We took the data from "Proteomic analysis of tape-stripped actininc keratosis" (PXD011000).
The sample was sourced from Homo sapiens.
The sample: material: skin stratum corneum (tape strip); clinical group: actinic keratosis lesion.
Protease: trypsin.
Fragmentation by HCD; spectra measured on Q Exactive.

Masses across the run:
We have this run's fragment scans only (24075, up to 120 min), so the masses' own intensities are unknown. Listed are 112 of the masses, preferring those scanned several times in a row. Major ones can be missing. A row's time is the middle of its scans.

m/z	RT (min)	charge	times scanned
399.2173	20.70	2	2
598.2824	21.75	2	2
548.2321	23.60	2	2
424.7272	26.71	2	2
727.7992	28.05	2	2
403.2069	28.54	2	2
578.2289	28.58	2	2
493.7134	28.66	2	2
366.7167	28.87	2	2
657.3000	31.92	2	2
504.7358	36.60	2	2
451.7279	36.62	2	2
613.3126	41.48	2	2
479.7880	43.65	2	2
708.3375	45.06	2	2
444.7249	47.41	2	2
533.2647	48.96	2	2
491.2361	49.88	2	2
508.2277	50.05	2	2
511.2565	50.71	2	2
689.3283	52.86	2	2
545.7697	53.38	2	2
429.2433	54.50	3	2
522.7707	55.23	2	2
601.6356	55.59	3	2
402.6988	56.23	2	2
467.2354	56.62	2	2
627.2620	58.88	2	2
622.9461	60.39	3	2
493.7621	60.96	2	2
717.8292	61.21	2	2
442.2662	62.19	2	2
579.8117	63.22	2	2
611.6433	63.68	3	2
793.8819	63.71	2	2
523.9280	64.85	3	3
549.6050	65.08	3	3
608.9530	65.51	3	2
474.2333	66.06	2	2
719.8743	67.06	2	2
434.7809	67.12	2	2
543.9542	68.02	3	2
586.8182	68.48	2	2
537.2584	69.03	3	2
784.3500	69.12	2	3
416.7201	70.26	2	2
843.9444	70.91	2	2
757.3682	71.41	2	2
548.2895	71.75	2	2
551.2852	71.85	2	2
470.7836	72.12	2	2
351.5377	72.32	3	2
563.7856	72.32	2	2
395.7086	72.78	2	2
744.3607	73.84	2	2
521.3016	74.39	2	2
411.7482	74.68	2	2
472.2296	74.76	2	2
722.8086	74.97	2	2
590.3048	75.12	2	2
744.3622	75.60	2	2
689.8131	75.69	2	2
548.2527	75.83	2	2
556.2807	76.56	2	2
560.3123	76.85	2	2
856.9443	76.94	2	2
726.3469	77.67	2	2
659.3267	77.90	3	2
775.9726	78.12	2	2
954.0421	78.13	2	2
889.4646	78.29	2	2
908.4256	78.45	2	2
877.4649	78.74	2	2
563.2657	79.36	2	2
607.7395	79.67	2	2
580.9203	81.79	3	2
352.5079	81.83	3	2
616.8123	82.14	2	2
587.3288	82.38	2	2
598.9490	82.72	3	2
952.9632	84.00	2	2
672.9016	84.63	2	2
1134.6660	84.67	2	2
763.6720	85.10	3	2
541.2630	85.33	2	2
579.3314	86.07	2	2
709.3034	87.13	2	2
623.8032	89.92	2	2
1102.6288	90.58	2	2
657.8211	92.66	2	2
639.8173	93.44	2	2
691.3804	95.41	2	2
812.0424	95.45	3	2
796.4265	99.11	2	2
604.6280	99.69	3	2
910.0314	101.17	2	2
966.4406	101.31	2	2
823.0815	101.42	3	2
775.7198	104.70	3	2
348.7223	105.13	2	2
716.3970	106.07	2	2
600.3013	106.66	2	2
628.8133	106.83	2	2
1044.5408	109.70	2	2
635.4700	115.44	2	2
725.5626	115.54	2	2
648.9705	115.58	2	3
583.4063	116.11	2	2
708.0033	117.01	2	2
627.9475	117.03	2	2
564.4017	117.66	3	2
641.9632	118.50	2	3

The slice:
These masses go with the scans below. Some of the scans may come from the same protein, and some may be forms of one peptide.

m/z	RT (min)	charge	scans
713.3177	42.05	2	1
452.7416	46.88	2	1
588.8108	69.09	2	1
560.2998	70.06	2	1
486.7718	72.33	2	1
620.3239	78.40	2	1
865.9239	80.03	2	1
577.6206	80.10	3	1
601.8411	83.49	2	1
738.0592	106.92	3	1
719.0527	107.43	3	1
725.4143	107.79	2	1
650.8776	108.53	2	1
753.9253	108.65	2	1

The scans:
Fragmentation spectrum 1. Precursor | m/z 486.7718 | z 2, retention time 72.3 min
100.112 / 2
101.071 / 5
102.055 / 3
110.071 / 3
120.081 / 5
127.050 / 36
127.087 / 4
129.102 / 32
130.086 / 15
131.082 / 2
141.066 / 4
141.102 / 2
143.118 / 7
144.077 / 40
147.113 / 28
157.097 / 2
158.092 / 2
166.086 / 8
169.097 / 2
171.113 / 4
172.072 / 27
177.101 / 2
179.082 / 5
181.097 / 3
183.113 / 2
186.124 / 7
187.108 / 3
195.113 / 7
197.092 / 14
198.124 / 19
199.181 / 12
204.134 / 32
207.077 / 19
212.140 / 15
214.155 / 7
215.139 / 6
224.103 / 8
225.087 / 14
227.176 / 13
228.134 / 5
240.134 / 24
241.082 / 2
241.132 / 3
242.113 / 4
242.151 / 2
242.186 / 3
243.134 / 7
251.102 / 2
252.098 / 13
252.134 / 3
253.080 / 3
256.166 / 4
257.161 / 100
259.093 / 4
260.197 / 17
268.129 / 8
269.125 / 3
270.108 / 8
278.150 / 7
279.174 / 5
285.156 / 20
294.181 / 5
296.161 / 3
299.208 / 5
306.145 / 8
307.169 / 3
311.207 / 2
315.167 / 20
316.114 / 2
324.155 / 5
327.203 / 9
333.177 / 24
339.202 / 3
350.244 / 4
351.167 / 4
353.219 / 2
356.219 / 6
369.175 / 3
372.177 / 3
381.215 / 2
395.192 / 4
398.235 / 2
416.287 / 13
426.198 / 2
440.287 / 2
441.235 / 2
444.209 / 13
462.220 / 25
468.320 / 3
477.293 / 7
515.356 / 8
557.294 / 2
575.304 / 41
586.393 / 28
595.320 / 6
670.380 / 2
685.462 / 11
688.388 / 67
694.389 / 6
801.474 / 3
Fragment assignments: 102.055 = E immonium | 129.102 = y1-H2O | 130.086 = y1-NH3 | 144.077 = a1 | 147.113 = y1 | 172.072 = b1 | 186.124 = y2-H2O | 187.108 = y2-NH3 | 199.181 = internal II-CO | 204.134 = y2 | 215.139 = internal LE-CO | 227.176 = internal II | 241.082 = internal EE-H2O | 243.134 = internal LE | 257.161 = a2 | 259.093 = internal EE | 268.129 = b2-NH3 | 285.156 = b2 | 315.167 = y3-H2O | 316.114 = internal EEG | 333.177 = y3 | 356.219 = internal ILE | 372.177 = internal LEE | 381.215 = b3-NH3 | 444.209 = y4-H2O | 462.220 = y4 | 557.294 = y5-H2O | 575.304 = y5 | 670.380 = y6-H2O | 688.388 = y6 | 801.474 = y7
Peptide candidates: {"(cam)-NIILEEGK": "85%"}
Source protein: Cofilin-1 (CFL1, P23528)

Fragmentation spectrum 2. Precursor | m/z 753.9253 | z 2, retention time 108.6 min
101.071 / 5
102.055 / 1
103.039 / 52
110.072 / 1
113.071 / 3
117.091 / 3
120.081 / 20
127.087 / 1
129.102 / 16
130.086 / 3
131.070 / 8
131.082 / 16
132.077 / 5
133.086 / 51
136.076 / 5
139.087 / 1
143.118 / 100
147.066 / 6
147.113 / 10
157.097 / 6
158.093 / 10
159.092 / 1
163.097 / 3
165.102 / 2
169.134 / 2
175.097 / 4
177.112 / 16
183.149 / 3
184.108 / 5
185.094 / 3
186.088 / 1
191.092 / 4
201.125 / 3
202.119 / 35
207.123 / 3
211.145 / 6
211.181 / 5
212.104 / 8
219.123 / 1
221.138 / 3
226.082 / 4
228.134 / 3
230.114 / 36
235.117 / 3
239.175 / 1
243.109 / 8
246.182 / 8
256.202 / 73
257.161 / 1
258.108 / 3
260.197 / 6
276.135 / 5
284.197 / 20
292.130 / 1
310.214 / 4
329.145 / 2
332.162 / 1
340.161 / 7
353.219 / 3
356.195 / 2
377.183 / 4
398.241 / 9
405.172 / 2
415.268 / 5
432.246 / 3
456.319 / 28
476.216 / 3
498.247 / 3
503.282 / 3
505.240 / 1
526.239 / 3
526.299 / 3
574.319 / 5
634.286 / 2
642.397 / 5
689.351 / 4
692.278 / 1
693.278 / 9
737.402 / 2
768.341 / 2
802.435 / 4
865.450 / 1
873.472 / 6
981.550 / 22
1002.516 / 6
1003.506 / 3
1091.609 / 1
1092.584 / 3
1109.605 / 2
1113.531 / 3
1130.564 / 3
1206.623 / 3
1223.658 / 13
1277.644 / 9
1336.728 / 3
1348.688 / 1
Fragment assignments: 101.071 = Q immonium | 129.102 = y1-H2O | 130.086 = y1-NH3 | 143.118 = a1 | 147.113 = y1 | 159.092 = W immonium | 246.182 = y2 | 256.202 = a2 | 284.197 = b2 | 310.214 = internal PLV | 340.161 = internal NQP | 356.195 = internal LNQ | 398.241 = b3 | 456.319 = y4 | 526.239 = internal PNQW | 526.299 = b4 | 642.397 = y5 | 737.402 = b6 | 865.450 = b7 | 981.550 = y8 | 1092.584 = y9-NH3 | 1109.605 = y9 | 1130.564 = b9-H2O | 1206.623 = y10-NH3 | 1223.658 = y10 | 1336.728 = y11
Peptide candidates: {"(cam)-LLNQPNQWPLVK": "85%"}
Source protein: Junction plakoglobin (JUP, P14923)

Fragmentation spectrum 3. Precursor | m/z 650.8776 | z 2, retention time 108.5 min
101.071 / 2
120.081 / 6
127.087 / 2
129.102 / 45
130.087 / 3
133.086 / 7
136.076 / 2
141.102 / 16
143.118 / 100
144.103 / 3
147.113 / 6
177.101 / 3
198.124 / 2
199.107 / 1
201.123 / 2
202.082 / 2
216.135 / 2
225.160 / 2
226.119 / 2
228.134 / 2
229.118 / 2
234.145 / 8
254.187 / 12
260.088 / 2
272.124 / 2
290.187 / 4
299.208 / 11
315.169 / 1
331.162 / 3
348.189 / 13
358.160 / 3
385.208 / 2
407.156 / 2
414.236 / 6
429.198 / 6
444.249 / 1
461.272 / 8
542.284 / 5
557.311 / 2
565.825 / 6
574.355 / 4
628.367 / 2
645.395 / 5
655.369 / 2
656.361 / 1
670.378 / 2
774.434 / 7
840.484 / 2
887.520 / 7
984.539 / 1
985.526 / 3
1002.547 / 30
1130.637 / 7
Fragment assignments: 129.102 = y1-H2O | 130.087 = y1-NH3 | 143.118 = a1 | 147.113 = y1 | 201.123 = internal DL-CO | 202.082 = internal NS | 216.135 = y2-H2O | 228.134 = internal LN | 229.118 = internal DL | 234.145 = y2 | 299.208 = b2 | 315.169 = internal LNS | 331.162 = y3-NH3 | 348.189 = y3 | 358.160 = internal DLE | 414.236 = b3 | 429.198 = internal DLEA | 444.249 = y4-NH3 | 461.272 = y4 | 557.311 = y10-NH3²⁺ | 565.825 = y10²⁺ | 574.355 = y5 | 628.367 = y6-NH3 | 645.395 = y6 | 656.361 = b5 | 774.434 = y7 | 840.484 = b7 | 887.520 = y8 | 984.539 = y9-H2O | 985.526 = y9-NH3 | 1002.547 = y9 | 1130.637 = y10
Peptide candidates: {"(cam)-LKDLEALLNSK": "85%"}
Source protein: Prelamin-A/C (LMNA, P02545)

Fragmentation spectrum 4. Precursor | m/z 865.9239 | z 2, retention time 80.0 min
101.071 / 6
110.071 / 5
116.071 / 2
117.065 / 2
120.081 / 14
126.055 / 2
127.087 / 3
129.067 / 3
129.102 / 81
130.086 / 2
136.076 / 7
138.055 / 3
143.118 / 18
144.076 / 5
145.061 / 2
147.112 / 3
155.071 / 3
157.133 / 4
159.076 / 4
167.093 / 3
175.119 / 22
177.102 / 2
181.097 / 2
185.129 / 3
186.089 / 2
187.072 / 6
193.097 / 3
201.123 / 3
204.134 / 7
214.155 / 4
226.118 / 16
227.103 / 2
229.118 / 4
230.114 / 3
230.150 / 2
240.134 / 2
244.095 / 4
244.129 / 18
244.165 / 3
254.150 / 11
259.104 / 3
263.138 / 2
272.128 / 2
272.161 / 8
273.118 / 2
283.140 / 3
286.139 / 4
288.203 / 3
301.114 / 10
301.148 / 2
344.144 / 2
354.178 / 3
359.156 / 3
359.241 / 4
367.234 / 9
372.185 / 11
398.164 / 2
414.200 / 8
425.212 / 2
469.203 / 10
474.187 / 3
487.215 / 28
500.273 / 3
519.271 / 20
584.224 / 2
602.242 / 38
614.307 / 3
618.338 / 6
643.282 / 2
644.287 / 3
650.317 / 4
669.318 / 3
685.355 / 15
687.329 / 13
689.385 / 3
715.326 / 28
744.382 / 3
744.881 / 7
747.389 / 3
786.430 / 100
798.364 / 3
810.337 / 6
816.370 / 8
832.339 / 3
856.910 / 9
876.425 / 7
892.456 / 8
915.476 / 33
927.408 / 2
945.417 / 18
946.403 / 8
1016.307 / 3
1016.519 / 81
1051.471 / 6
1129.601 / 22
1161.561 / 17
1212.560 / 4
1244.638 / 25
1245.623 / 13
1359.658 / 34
Fragment assignments: 101.071 = a2 | 129.067 = b2 | 157.133 = internal AL-CO | 175.119 = y1 | 185.129 = internal AL | 201.123 = internal DI-CO | 227.103 = internal EP | 229.118 = internal DI | 244.095 = b3 | 244.129 = internal DK | 288.203 = y2 | 301.148 = internal GDK | 344.144 = internal DDI | 354.178 = b4-H2O | 359.156 = internal DKD | 359.241 = y3 | 372.185 = b4 | 469.203 = b5-H2O | 474.187 = internal DKDD | 487.215 = b5 | 519.271 = y4 | 584.224 = b6-H2O | 602.242 = b6 | 614.307 = y11-NH3²⁺ | 618.338 = y5 | 687.329 = a7 | 689.385 = y6 | 715.326 = b7 | 744.382 = y13²⁺ | 786.430 = y7 | 798.364 = b8-H2O | 816.370 = b8 | 856.910 = precursor-H2O²⁺ | 915.476 = y8 | 927.408 = b9-H2O | 945.417 = b9 | 1016.519 = y9 | 1129.601 = y10 | 1212.560 = b12 | 1244.638 = y11 | 1359.658 = y12
Peptide candidates: {"AGDKDDITEPAVC(cam)ALR": "99%"}
Source protein: Junction plakoglobin (JUP, P14923)

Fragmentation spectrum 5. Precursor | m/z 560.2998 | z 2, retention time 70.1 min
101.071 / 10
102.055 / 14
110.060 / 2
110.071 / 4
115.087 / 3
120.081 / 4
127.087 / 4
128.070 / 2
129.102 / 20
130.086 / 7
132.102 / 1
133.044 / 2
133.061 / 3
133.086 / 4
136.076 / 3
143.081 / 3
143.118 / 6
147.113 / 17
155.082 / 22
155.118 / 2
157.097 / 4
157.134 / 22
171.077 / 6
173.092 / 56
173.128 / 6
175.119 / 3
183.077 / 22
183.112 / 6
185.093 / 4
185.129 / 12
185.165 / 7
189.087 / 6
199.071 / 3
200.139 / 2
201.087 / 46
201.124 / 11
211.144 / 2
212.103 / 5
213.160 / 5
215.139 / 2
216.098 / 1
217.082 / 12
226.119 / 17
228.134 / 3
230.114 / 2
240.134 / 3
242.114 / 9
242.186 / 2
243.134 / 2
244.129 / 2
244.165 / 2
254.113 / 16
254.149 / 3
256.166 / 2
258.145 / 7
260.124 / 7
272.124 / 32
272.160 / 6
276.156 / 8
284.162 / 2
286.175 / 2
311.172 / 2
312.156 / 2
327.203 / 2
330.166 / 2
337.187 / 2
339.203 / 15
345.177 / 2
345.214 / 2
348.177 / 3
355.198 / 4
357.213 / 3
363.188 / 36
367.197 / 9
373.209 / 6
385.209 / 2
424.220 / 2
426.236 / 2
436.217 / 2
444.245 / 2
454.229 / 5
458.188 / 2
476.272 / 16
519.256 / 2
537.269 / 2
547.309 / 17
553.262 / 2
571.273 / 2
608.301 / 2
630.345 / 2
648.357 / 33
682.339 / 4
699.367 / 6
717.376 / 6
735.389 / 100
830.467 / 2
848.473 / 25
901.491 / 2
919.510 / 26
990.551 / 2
Fragment assignments: 102.055 = a1 | 115.087 = internal AA-CO | 129.102 = y1-H2O | 130.086 = y1-NH3 | 143.081 = internal AA | 147.113 = y1 | 157.134 = internal AL-CO | 171.077 = internal ST-H2O | 173.092 = a2 | 173.128 = internal LS-CO | 183.077 = b2-H2O | 183.112 = internal LS-H2O | 185.129 = internal AL | 189.087 = internal ST | 199.071 = internal SE-H2O | 201.087 = b2 | 201.124 = internal LS | 217.082 = internal SE | 242.114 = internal STA-H2O | 244.129 = a3 | 254.113 = b3-H2O | 254.149 = internal ALS-H2O | 256.166 = internal AAL | 258.145 = y2-H2O | 260.124 = internal STA | 272.124 = b3 | 272.160 = internal ALS | 276.156 = y2 | 286.175 = internal TAL | 312.156 = internal LSE-H2O | 330.166 = internal LSE | 345.177 = y3-H2O | 357.213 = a4 | 363.188 = y3 | 367.197 = b4-H2O | 373.209 = internal ALST | 385.209 = b4 | 454.229 = b5-H2O | 476.272 = y4 | 547.309 = y5 | 630.345 = y6-H2O | 648.357 = y6 | 717.376 = y7-H2O | 735.389 = y7 | 830.467 = y8-H2O | 848.473 = y8 | 901.491 = y9-H2O | 919.510 = y9 | 990.551 = y10
Peptide candidates: {"EAALSTALSEK": "99%"}
Source protein: Prelamin-A/C (LMNA, P02545)

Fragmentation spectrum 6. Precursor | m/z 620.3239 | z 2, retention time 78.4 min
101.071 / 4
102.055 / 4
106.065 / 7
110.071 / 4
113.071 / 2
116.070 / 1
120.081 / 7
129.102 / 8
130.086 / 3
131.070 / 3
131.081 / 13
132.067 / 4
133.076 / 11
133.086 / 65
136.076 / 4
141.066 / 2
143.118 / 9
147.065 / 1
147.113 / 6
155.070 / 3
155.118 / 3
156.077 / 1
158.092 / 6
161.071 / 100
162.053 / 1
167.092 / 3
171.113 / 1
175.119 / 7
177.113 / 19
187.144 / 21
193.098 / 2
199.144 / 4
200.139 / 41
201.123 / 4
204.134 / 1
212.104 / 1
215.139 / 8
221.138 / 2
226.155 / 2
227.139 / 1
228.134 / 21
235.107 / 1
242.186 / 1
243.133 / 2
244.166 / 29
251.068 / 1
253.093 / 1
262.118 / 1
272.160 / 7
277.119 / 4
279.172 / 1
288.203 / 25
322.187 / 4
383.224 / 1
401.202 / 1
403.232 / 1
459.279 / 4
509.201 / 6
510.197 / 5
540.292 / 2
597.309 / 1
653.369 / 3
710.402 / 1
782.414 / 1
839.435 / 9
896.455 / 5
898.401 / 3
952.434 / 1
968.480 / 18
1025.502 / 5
Fragment assignments: 102.055 = E immonium | 110.071 = H immonium | 131.081 = a1 | 158.092 = y1-NH3 | 175.119 = y1 | 244.166 = a2 | 272.160 = b2 | 288.203 = y2 | 401.202 = b3 | 403.232 = y3 | 540.292 = y4 | 653.369 = y5 | 782.414 = y6 | 839.435 = y7 | 952.434 = b8 | 968.480 = y8
Peptide candidates: {"(cam)-TLEGELHDLR": "65%"}
Source protein: Prelamin-A/C (LMNA, P02545), if the peptide is right

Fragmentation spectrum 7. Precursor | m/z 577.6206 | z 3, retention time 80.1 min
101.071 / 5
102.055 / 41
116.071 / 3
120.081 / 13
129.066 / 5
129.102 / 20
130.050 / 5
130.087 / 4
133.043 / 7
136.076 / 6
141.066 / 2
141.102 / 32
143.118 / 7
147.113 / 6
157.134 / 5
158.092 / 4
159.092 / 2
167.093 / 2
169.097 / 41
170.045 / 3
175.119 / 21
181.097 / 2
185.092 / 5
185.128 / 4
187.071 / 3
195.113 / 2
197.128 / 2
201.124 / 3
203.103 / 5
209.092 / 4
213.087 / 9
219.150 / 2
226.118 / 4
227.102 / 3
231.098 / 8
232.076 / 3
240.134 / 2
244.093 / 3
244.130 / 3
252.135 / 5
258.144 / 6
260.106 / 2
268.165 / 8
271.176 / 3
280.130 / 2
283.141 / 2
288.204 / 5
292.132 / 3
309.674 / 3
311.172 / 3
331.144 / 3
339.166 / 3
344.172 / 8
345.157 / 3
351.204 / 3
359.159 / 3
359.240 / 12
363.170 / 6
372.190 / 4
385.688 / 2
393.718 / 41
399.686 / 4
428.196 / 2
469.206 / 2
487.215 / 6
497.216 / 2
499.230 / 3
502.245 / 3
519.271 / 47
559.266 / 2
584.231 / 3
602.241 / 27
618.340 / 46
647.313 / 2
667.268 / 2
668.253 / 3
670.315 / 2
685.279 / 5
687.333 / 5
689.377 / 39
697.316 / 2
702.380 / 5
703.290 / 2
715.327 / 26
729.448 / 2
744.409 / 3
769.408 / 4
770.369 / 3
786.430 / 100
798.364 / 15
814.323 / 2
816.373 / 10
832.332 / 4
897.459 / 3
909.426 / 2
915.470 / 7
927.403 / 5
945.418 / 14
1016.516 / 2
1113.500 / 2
Same neutral mass as scan 4, in a different charge state and at about the same time. Shared peaks include that scan's y2, y3, y4, y5, y6, y7, y8 and y9.
Fragment assignments: 101.071 = a2 | 102.055 = E immonium | 129.066 = b2 | 133.043 = C(cam) immonium | 141.102 = internal PA-CO | 157.134 = internal AL-CO | 158.092 = y1-NH3 | 169.097 = internal PA | 175.119 = y1 | 185.128 = internal AL | 203.103 = internal TE-CO | 209.092 = internal EP-H2O | 213.087 = internal TE-H2O | 227.102 = internal EP | 231.098 = internal TE | 232.076 = internal C(cam)A | 244.093 = b3 | 244.130 = internal DK | 260.106 = internal VC(cam) | 268.165 = internal PAV | 271.176 = y2-NH3 | 288.204 = y2 | 309.674 = y5²⁺ | 331.144 = internal AVC(cam) | 345.157 = internal C(cam)AL | 359.159 = internal DKD | 359.240 = y3 | 372.190 = b4 | 393.718 = y7²⁺ | 399.686 = b8-H2O²⁺ | 428.196 = internal PAVC(cam) | 469.206 = b5-H2O | 487.215 = b5 | 499.230 = internal PAVC(cam)A | 502.245 = y4-NH3 | 519.271 = y4 | 584.231 = b6-H2O | 602.241 = b6 | 618.340 = y5 | 687.333 = a7 | 689.377 = y6 | 697.316 = b7-H2O | 715.327 = b7 | 769.408 = y7-NH3 | 786.430 = y7 | 798.364 = b8-H2O | 816.373 = b8 | 897.459 = y8-H2O | 915.470 = y8 | 927.403 = b9-H2O | 945.418 = b9 | 1016.516 = y9 | 1113.500 = b11
Peptide candidates: {"AGDKDDITEPAVC(cam)ALR": "99%"}
Source protein: Junction plakoglobin (JUP, P14923)

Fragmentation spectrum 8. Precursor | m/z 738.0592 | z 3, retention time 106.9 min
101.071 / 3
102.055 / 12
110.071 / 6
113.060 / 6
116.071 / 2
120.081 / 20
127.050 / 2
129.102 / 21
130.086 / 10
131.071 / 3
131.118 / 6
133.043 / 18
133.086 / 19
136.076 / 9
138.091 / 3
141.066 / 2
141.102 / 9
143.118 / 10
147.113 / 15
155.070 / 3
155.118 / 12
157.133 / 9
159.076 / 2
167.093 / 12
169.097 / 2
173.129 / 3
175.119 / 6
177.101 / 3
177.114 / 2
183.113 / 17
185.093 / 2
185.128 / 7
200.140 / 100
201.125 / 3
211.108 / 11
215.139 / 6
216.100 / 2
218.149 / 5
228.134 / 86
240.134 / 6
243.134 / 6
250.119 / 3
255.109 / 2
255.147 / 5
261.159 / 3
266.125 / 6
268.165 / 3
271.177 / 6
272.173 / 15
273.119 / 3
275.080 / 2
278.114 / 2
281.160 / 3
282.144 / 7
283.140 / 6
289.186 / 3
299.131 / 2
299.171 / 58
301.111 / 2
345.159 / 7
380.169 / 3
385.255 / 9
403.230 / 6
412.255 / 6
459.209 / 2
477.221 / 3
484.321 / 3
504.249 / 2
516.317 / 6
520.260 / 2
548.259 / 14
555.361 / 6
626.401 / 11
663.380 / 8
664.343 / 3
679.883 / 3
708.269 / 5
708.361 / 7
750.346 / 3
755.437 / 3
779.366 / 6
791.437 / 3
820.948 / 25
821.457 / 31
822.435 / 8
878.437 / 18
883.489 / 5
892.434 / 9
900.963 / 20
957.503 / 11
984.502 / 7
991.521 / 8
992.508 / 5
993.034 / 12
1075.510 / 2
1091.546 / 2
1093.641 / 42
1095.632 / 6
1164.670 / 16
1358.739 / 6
Fragment assignments: 101.071 = Q immonium | 102.055 = E immonium | 110.071 = H immonium | 133.043 = C(cam) immonium | 141.102 = internal PA-CO | 157.133 = internal LA-CO | 169.097 = internal PA | 175.119 = y1 | 185.128 = internal LA | 200.140 = a2 | 211.108 = b2-NH3 | 228.134 = b2 | 255.147 = y2-NH3 | 266.125 = internal H(cam)A | 271.177 = a3 | 272.173 = y2 | 281.160 = b3-H2O | 282.144 = b3-NH3 | 283.140 = internal PAN | 299.171 = b3 | 345.159 = internal ALC(cam) | 380.169 = internal ANH(cam) | 385.255 = y3 | 412.255 = b4 | 477.221 = internal PANH(cam) | 484.321 = y4 | 548.259 = internal PANH(cam)A | 555.361 = y5 | 626.401 = y6 | 679.883 = y12²⁺ | 755.437 = y7 | 820.948 = y15²⁺ | 883.489 = y8 | 892.434 = y16-NH3²⁺ | 900.963 = y16²⁺ | 957.503 = y17²⁺ | 984.502 = y18-NH3²⁺ | 993.034 = y18²⁺ | 1093.641 = y10 | 1164.670 = y11 | 1358.739 = y12
Peptide candidates: {"NLALC(cam)PANH(cam)APLQEAAVIPR": "90%"}
Source protein: Junction plakoglobin (JUP, P14923)

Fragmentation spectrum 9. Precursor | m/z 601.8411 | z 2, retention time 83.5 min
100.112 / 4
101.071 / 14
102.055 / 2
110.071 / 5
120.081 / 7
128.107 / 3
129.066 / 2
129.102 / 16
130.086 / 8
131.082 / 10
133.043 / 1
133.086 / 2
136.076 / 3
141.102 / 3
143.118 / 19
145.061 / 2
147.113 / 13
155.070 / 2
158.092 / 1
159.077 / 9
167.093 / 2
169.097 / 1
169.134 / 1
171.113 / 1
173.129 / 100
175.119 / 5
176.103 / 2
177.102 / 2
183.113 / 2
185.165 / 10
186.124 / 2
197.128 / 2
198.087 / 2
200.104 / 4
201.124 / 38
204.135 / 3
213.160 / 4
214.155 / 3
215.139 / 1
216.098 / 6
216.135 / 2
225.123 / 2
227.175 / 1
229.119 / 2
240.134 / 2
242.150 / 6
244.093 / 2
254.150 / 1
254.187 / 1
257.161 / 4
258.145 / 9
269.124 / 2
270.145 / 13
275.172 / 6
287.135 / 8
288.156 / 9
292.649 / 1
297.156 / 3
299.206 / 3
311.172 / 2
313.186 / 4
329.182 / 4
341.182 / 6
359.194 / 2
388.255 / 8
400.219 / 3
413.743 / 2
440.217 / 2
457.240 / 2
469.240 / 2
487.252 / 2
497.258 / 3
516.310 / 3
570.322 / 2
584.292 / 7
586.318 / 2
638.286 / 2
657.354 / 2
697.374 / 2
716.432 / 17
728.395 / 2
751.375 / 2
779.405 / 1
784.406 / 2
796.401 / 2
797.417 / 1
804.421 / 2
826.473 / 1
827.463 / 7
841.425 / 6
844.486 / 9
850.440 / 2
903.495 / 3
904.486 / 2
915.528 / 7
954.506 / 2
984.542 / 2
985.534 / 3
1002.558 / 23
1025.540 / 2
Fragment assignments: 101.071 = Q immonium | 129.102 = y1-H2O | 130.086 = y1-NH3 | 131.082 = internal SA-CO | 147.113 = y1 | 159.077 = internal SA | 173.129 = a2 | 183.113 = b2-H2O | 198.087 = internal SQ-H2O | 200.104 = internal AQ | 201.124 = b2 | 214.155 = internal QL-CO | 216.098 = internal SQ | 242.150 = internal QL | 257.161 = y2-H2O | 258.145 = y2-NH3 | 269.124 = internal SAQ-H2O | 270.145 = b3-H2O | 275.172 = y2 | 287.135 = internal SAQ | 288.156 = b3 | 311.172 = internal QLS-H2O | 313.186 = internal AQL | 329.182 = internal QLS | 341.182 = b4-H2O | 359.194 = b4 | 388.255 = y3 | 400.219 = internal LSAQ | 413.743 = y7-H2O²⁺ | 457.240 = internal QLSQ | 469.240 = b5-H2O | 487.252 = b5 | 516.310 = y4 | 586.318 = y5-NH3 | 716.432 = y6 | 797.417 = b8-H2O | 826.473 = y7-H2O | 827.463 = y7-NH3 | 844.486 = y7 | 915.528 = y8 | 984.542 = y9-H2O | 985.534 = y9-NH3 | 1002.558 = y9
Peptide candidates: {"SLSAQLSQLQK": "99%"}
Source protein: Prelamin-A/C (LMNA, P02545)

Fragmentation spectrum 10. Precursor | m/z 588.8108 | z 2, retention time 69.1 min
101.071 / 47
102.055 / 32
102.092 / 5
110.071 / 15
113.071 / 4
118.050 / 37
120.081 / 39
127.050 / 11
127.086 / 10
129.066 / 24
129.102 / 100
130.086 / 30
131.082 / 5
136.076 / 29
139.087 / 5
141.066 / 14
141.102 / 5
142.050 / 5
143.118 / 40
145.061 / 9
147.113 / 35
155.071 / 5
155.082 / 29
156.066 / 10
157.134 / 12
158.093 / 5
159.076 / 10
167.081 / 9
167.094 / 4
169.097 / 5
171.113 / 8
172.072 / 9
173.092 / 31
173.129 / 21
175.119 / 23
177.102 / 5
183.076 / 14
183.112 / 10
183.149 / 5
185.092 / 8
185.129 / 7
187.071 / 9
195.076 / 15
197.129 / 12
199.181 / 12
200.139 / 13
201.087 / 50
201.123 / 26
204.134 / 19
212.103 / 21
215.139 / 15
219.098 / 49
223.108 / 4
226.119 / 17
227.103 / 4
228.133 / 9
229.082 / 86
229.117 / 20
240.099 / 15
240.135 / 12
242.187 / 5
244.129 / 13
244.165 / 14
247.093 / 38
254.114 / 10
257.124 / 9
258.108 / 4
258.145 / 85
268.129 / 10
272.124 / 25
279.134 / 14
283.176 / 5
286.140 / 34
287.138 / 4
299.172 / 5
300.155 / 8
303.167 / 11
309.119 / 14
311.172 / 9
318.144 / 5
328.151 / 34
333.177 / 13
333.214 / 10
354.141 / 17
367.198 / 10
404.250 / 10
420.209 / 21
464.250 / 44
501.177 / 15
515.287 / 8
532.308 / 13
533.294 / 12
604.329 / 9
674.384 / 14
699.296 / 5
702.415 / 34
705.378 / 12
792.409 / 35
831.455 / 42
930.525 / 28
Compared with scan 5, the neutral mass is about 57.02 Da heavier. Shared peaks include that scan's b2, b3 and y1. Shifted by that mass: scan 5's y2 to 333.177, y3 to 420.209, y4 to 533.294, y5 to 604.329, y6 to 705.378.
Fragment assignments: 102.055 = a1 | 129.102 = y1-H2O | 130.086 = y1-NH3 | 147.113 = y1 | 173.092 = a2 | 183.076 = b2-H2O | 201.087 = b2 | 244.129 = a3 | 254.114 = b3-H2O | 272.124 = b3 | 333.177 = y2 | 367.198 = b4-H2O | 420.209 = y3 | 515.287 = y4-H2O | 533.294 = y4 | 604.329 = y5 | 705.378 = y6 | 792.409 = y7
Peptide candidates: {"EAALSTALSE(cam)K": "75%"}
Source protein: Prelamin-A/C (LMNA, P02545), if the peptide is right

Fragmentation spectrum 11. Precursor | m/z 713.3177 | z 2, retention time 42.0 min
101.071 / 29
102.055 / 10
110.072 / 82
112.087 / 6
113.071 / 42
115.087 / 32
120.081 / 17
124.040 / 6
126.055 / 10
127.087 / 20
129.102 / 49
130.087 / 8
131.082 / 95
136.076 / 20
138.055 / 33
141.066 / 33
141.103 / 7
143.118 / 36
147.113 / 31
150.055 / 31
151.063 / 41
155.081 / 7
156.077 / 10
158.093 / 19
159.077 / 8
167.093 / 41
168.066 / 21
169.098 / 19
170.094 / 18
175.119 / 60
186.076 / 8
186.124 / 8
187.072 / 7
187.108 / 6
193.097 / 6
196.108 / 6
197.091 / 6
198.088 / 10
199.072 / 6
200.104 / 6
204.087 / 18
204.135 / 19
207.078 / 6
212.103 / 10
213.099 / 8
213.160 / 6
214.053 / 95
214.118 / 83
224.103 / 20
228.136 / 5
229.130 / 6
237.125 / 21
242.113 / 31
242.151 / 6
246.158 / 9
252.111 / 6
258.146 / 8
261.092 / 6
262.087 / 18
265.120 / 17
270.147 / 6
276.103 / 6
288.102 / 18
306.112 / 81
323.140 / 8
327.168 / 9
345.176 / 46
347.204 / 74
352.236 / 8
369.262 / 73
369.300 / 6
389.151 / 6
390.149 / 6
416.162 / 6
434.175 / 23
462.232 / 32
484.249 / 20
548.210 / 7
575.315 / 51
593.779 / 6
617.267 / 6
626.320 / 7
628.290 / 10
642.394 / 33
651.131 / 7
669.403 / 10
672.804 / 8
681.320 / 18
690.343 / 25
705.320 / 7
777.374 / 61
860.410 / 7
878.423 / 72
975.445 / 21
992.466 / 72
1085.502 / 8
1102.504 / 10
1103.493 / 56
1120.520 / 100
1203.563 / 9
Fragment assignments: 101.071 = Q immonium | 112.087 = R-NH3 immonium | 131.082 = a1 | 158.093 = y1-NH3 | 159.077 = b1 | 175.119 = y1 | 229.130 = y2-NH3 | 242.113 = b2-CH4SO | 246.158 = y2 | 288.102 = b2-H2O | 306.112 = b2 | 347.204 = y3 | 416.162 = b3-H2O | 434.175 = b3 | 462.232 = y4 | 548.210 = b4 | 575.315 = y5 | 681.320 = precursor-CH4SO²⁺ | 690.343 = y6 | 777.374 = y7 | 860.410 = y8-H2O | 878.423 = y8 | 975.445 = y9-NH3 | 992.466 = y9 | 1102.504 = y10-H2O | 1103.493 = y10-NH3 | 1120.520 = y10 | 1203.563 = y11-CH4SO
Peptide candidates: {"(cam)-TM(ox)QNTSDLDTAR": "85%"}
Source protein: Junction plakoglobin (JUP, P14923)

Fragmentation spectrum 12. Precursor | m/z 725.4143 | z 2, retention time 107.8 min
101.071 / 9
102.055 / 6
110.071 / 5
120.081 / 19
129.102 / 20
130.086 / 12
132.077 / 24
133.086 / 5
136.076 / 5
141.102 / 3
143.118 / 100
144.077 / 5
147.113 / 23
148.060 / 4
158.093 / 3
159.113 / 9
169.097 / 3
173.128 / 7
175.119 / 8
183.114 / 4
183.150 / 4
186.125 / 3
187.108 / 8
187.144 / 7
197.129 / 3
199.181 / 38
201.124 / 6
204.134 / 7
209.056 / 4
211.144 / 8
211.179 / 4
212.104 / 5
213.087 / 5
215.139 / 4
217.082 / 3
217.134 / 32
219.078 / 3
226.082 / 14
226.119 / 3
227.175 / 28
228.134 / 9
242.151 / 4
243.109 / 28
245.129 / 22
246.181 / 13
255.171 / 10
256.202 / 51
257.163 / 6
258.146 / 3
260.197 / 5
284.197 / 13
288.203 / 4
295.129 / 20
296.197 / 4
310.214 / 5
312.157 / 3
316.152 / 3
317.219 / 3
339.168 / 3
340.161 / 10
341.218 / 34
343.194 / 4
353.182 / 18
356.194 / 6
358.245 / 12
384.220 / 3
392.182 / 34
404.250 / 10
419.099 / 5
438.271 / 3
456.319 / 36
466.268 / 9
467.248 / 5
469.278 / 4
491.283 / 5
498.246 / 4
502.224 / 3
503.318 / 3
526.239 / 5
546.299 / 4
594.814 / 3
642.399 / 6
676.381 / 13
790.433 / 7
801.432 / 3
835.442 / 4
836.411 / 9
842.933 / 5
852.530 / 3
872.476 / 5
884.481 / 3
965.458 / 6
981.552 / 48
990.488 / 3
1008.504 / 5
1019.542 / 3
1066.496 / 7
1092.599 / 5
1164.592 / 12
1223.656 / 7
Compared with scan 2, this peptide measures about 57.02 Da lighter. The peaks in common include that scan's y1, y2, y4, y5, y8 and y10. Moved by the same mass: scan 2's b2 to 227.175, b3 to 341.218, b4 to 469.278.
Fragment assignments: 101.071 = Q immonium | 129.102 = y1-H2O | 130.086 = y1-NH3 | 147.113 = y1 | 199.181 = a2 | 227.175 = b2 | 246.181 = y2 | 310.214 = internal PLV | 340.161 = internal NQP | 341.218 = b3 | 356.194 = internal LNQ | 456.319 = y4 | 469.278 = b4 | 491.283 = y8²⁺ | 526.239 = internal PNQW | 642.399 = y5 | 981.552 = y8 | 1223.656 = y10
Peptide candidates: {"LLNQPNQWPLVK": "99%"}
Source protein: Junction plakoglobin (JUP, P14923)

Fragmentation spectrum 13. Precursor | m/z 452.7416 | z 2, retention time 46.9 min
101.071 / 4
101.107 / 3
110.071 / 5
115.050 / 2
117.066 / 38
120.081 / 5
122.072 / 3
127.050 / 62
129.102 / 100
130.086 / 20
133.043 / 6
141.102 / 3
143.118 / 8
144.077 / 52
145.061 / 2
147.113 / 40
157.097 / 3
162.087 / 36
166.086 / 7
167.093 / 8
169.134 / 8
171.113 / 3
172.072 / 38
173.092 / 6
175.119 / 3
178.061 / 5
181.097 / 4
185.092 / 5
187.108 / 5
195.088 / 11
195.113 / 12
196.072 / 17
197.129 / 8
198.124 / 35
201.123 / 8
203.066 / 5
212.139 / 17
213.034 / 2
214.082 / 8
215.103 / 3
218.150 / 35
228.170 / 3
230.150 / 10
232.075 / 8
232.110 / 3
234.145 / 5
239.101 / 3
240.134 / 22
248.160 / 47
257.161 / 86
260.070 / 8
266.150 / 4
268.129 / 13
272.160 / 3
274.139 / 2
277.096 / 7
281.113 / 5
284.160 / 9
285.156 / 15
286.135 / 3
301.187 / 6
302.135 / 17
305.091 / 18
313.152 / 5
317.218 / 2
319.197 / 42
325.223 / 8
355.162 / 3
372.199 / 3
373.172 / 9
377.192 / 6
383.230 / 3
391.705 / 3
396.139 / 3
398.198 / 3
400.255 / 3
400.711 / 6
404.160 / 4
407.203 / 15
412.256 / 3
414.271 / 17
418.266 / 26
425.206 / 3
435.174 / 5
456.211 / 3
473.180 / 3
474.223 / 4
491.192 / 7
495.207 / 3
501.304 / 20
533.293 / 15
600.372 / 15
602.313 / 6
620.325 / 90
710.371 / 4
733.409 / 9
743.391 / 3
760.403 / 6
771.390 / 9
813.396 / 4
Fragment assignments: 101.107 = K immonium | 129.102 = y1-H2O | 130.086 = y1-NH3 | 143.118 = internal VA-CO | 144.077 = a1 | 147.113 = y1 | 171.113 = internal VA | 172.072 = b1 | 173.092 = internal AT | 187.108 = internal DV-CO | 201.123 = y4-NH3²⁺ | 203.066 = internal SD | 215.103 = internal DV | 230.150 = y2-H2O | 248.160 = y2 | 257.161 = a2 | 268.129 = b2-NH3 | 272.160 = internal VAT | 285.156 = b2 | 301.187 = y3-H2O | 302.135 = internal SDV | 319.197 = y3 | 355.162 = b3-NH3 | 373.172 = internal SDVA | 400.255 = y4-H2O | 418.266 = y4 | 533.293 = y5 | 602.313 = y6-H2O | 620.325 = y6 | 733.409 = y7
Peptide candidates: {"(cam)-NLSDVATK": "85%"}
Source protein: Junction plakoglobin (JUP, P14923)

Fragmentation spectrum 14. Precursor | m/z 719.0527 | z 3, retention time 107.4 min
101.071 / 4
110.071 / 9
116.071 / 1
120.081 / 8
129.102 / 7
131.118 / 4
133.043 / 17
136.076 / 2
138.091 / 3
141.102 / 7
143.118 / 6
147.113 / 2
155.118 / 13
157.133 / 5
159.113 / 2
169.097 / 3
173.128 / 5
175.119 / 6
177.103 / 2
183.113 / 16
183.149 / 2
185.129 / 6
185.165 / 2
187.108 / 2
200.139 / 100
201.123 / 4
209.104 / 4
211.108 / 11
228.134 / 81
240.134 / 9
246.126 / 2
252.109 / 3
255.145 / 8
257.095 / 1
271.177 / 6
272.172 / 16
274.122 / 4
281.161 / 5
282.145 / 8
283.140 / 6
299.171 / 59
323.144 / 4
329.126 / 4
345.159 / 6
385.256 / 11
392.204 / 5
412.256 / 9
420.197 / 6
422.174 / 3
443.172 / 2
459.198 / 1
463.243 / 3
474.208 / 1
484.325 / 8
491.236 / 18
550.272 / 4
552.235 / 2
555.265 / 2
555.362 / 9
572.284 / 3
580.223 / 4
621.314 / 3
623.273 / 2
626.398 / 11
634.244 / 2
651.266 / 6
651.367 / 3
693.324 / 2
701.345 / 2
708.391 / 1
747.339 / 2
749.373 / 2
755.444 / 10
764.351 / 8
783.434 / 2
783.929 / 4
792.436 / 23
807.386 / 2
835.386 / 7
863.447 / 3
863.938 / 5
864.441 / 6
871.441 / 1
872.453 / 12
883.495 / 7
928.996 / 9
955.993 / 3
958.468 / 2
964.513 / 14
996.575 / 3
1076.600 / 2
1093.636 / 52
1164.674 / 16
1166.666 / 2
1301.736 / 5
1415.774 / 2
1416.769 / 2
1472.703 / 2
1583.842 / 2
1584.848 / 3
Against scan 8, this peptide measures about 57.02 Da lighter. The peaks in common include scan 8's y3, y4, y5, y6, y7, y8, y10 and y11. Moved by the same mass, divided by the ion's charge: scan 8's y12 to 1301.736, y12²⁺ to 651.367, y15²⁺ to 792.436, y16²⁺ to 872.453, y17²⁺ to 928.996.
Fragment assignments: 101.071 = Q immonium | 110.071 = H immonium | 133.043 = C(cam) immonium | 141.102 = internal PA-CO | 157.133 = internal LA-CO | 169.097 = internal PA | 175.119 = y1 | 185.129 = internal LA | 200.139 = a2 | 209.104 = internal HA | 211.108 = b2-NH3 | 228.134 = b2 | 246.126 = internal LC(cam)-CO | 252.109 = internal NH | 255.145 = y2-NH3 | 271.177 = a3 | 272.172 = y2 | 274.122 = internal LC(cam) | 281.161 = b3-H2O | 282.145 = b3-NH3 | 283.140 = internal PAN | 299.171 = b3 | 323.144 = internal ANH | 329.126 = internal C(cam)PA | 345.159 = internal ALC(cam) | 385.256 = y3 | 412.256 = b4 | 420.197 = internal PANH | 443.172 = internal C(cam)PAN | 484.325 = y4 | 491.236 = internal PANHA | 555.265 = b5-NH3 | 555.362 = y5 | 572.284 = b5 | 626.398 = y6 | 651.367 = y12²⁺ | 708.391 = y13²⁺ | 755.444 = y7 | 783.434 = y15-H2O²⁺ | 783.929 = y15-NH3²⁺ | 792.436 = y15²⁺ | 863.447 = y16-H2O²⁺ | 863.938 = y16-NH3²⁺ | 864.441 = y16-NH3²⁺ M+1 | 872.453 = y16²⁺ | 883.495 = y8 | 928.996 = y17²⁺ | 955.993 = y18-NH3²⁺ | 964.513 = y18²⁺ | 996.575 = y9 | 1076.600 = y10-NH3 | 1093.636 = y10 | 1164.674 = y11 | 1301.736 = y12 | 1415.774 = y13 | 1416.769 = y13 M+1
Peptide candidates: {"NLALC(cam)PANHAPLQEAAVIPR": "99%"}
Source protein: Junction plakoglobin (JUP, P14923)

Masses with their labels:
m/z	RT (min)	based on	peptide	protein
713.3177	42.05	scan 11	(cam)-TM(ox)QNTSDLDTAR	JUP
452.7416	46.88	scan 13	(cam)-NLSDVATK	JUP
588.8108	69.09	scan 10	EAALSTALSE(cam)K (uncertain)	LMNA, if the peptide is right
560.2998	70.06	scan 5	EAALSTALSEK	LMNA
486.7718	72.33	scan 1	(cam)-NIILEEGK	CFL1
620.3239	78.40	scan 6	(cam)-TLEGELHDLR (uncertain)	LMNA, if the peptide is right
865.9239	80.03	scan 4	AGDKDDITEPAVC(cam)ALR	JUP
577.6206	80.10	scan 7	AGDKDDITEPAVC(cam)ALR	JUP
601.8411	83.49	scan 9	SLSAQLSQLQK	LMNA
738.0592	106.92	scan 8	NLALC(cam)PANH(cam)APLQEAAVIPR	JUP
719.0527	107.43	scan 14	NLALC(cam)PANHAPLQEAAVIPR	JUP
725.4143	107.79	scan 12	LLNQPNQWPLVK	JUP
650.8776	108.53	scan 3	(cam)-LKDLEALLNSK	LMNA
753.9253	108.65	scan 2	(cam)-LLNQPNQWPLVK	JUP

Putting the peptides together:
- Scans 2, 4, 7, 8, 11, 12, 13 and 14: 5 peptides of Junction plakoglobin (JUP, P14923). These scans cover residues 192-203, 378-385, 445-460, 488-499 and 507-526 of its 745 residues.
- Scans 3, 5 and 9: 3 peptides of Prelamin-A/C (LMNA, P02545). These scans cover residues 134-155 and 301-311 of its 664 residues. Scans 6 and 10 may belong here too.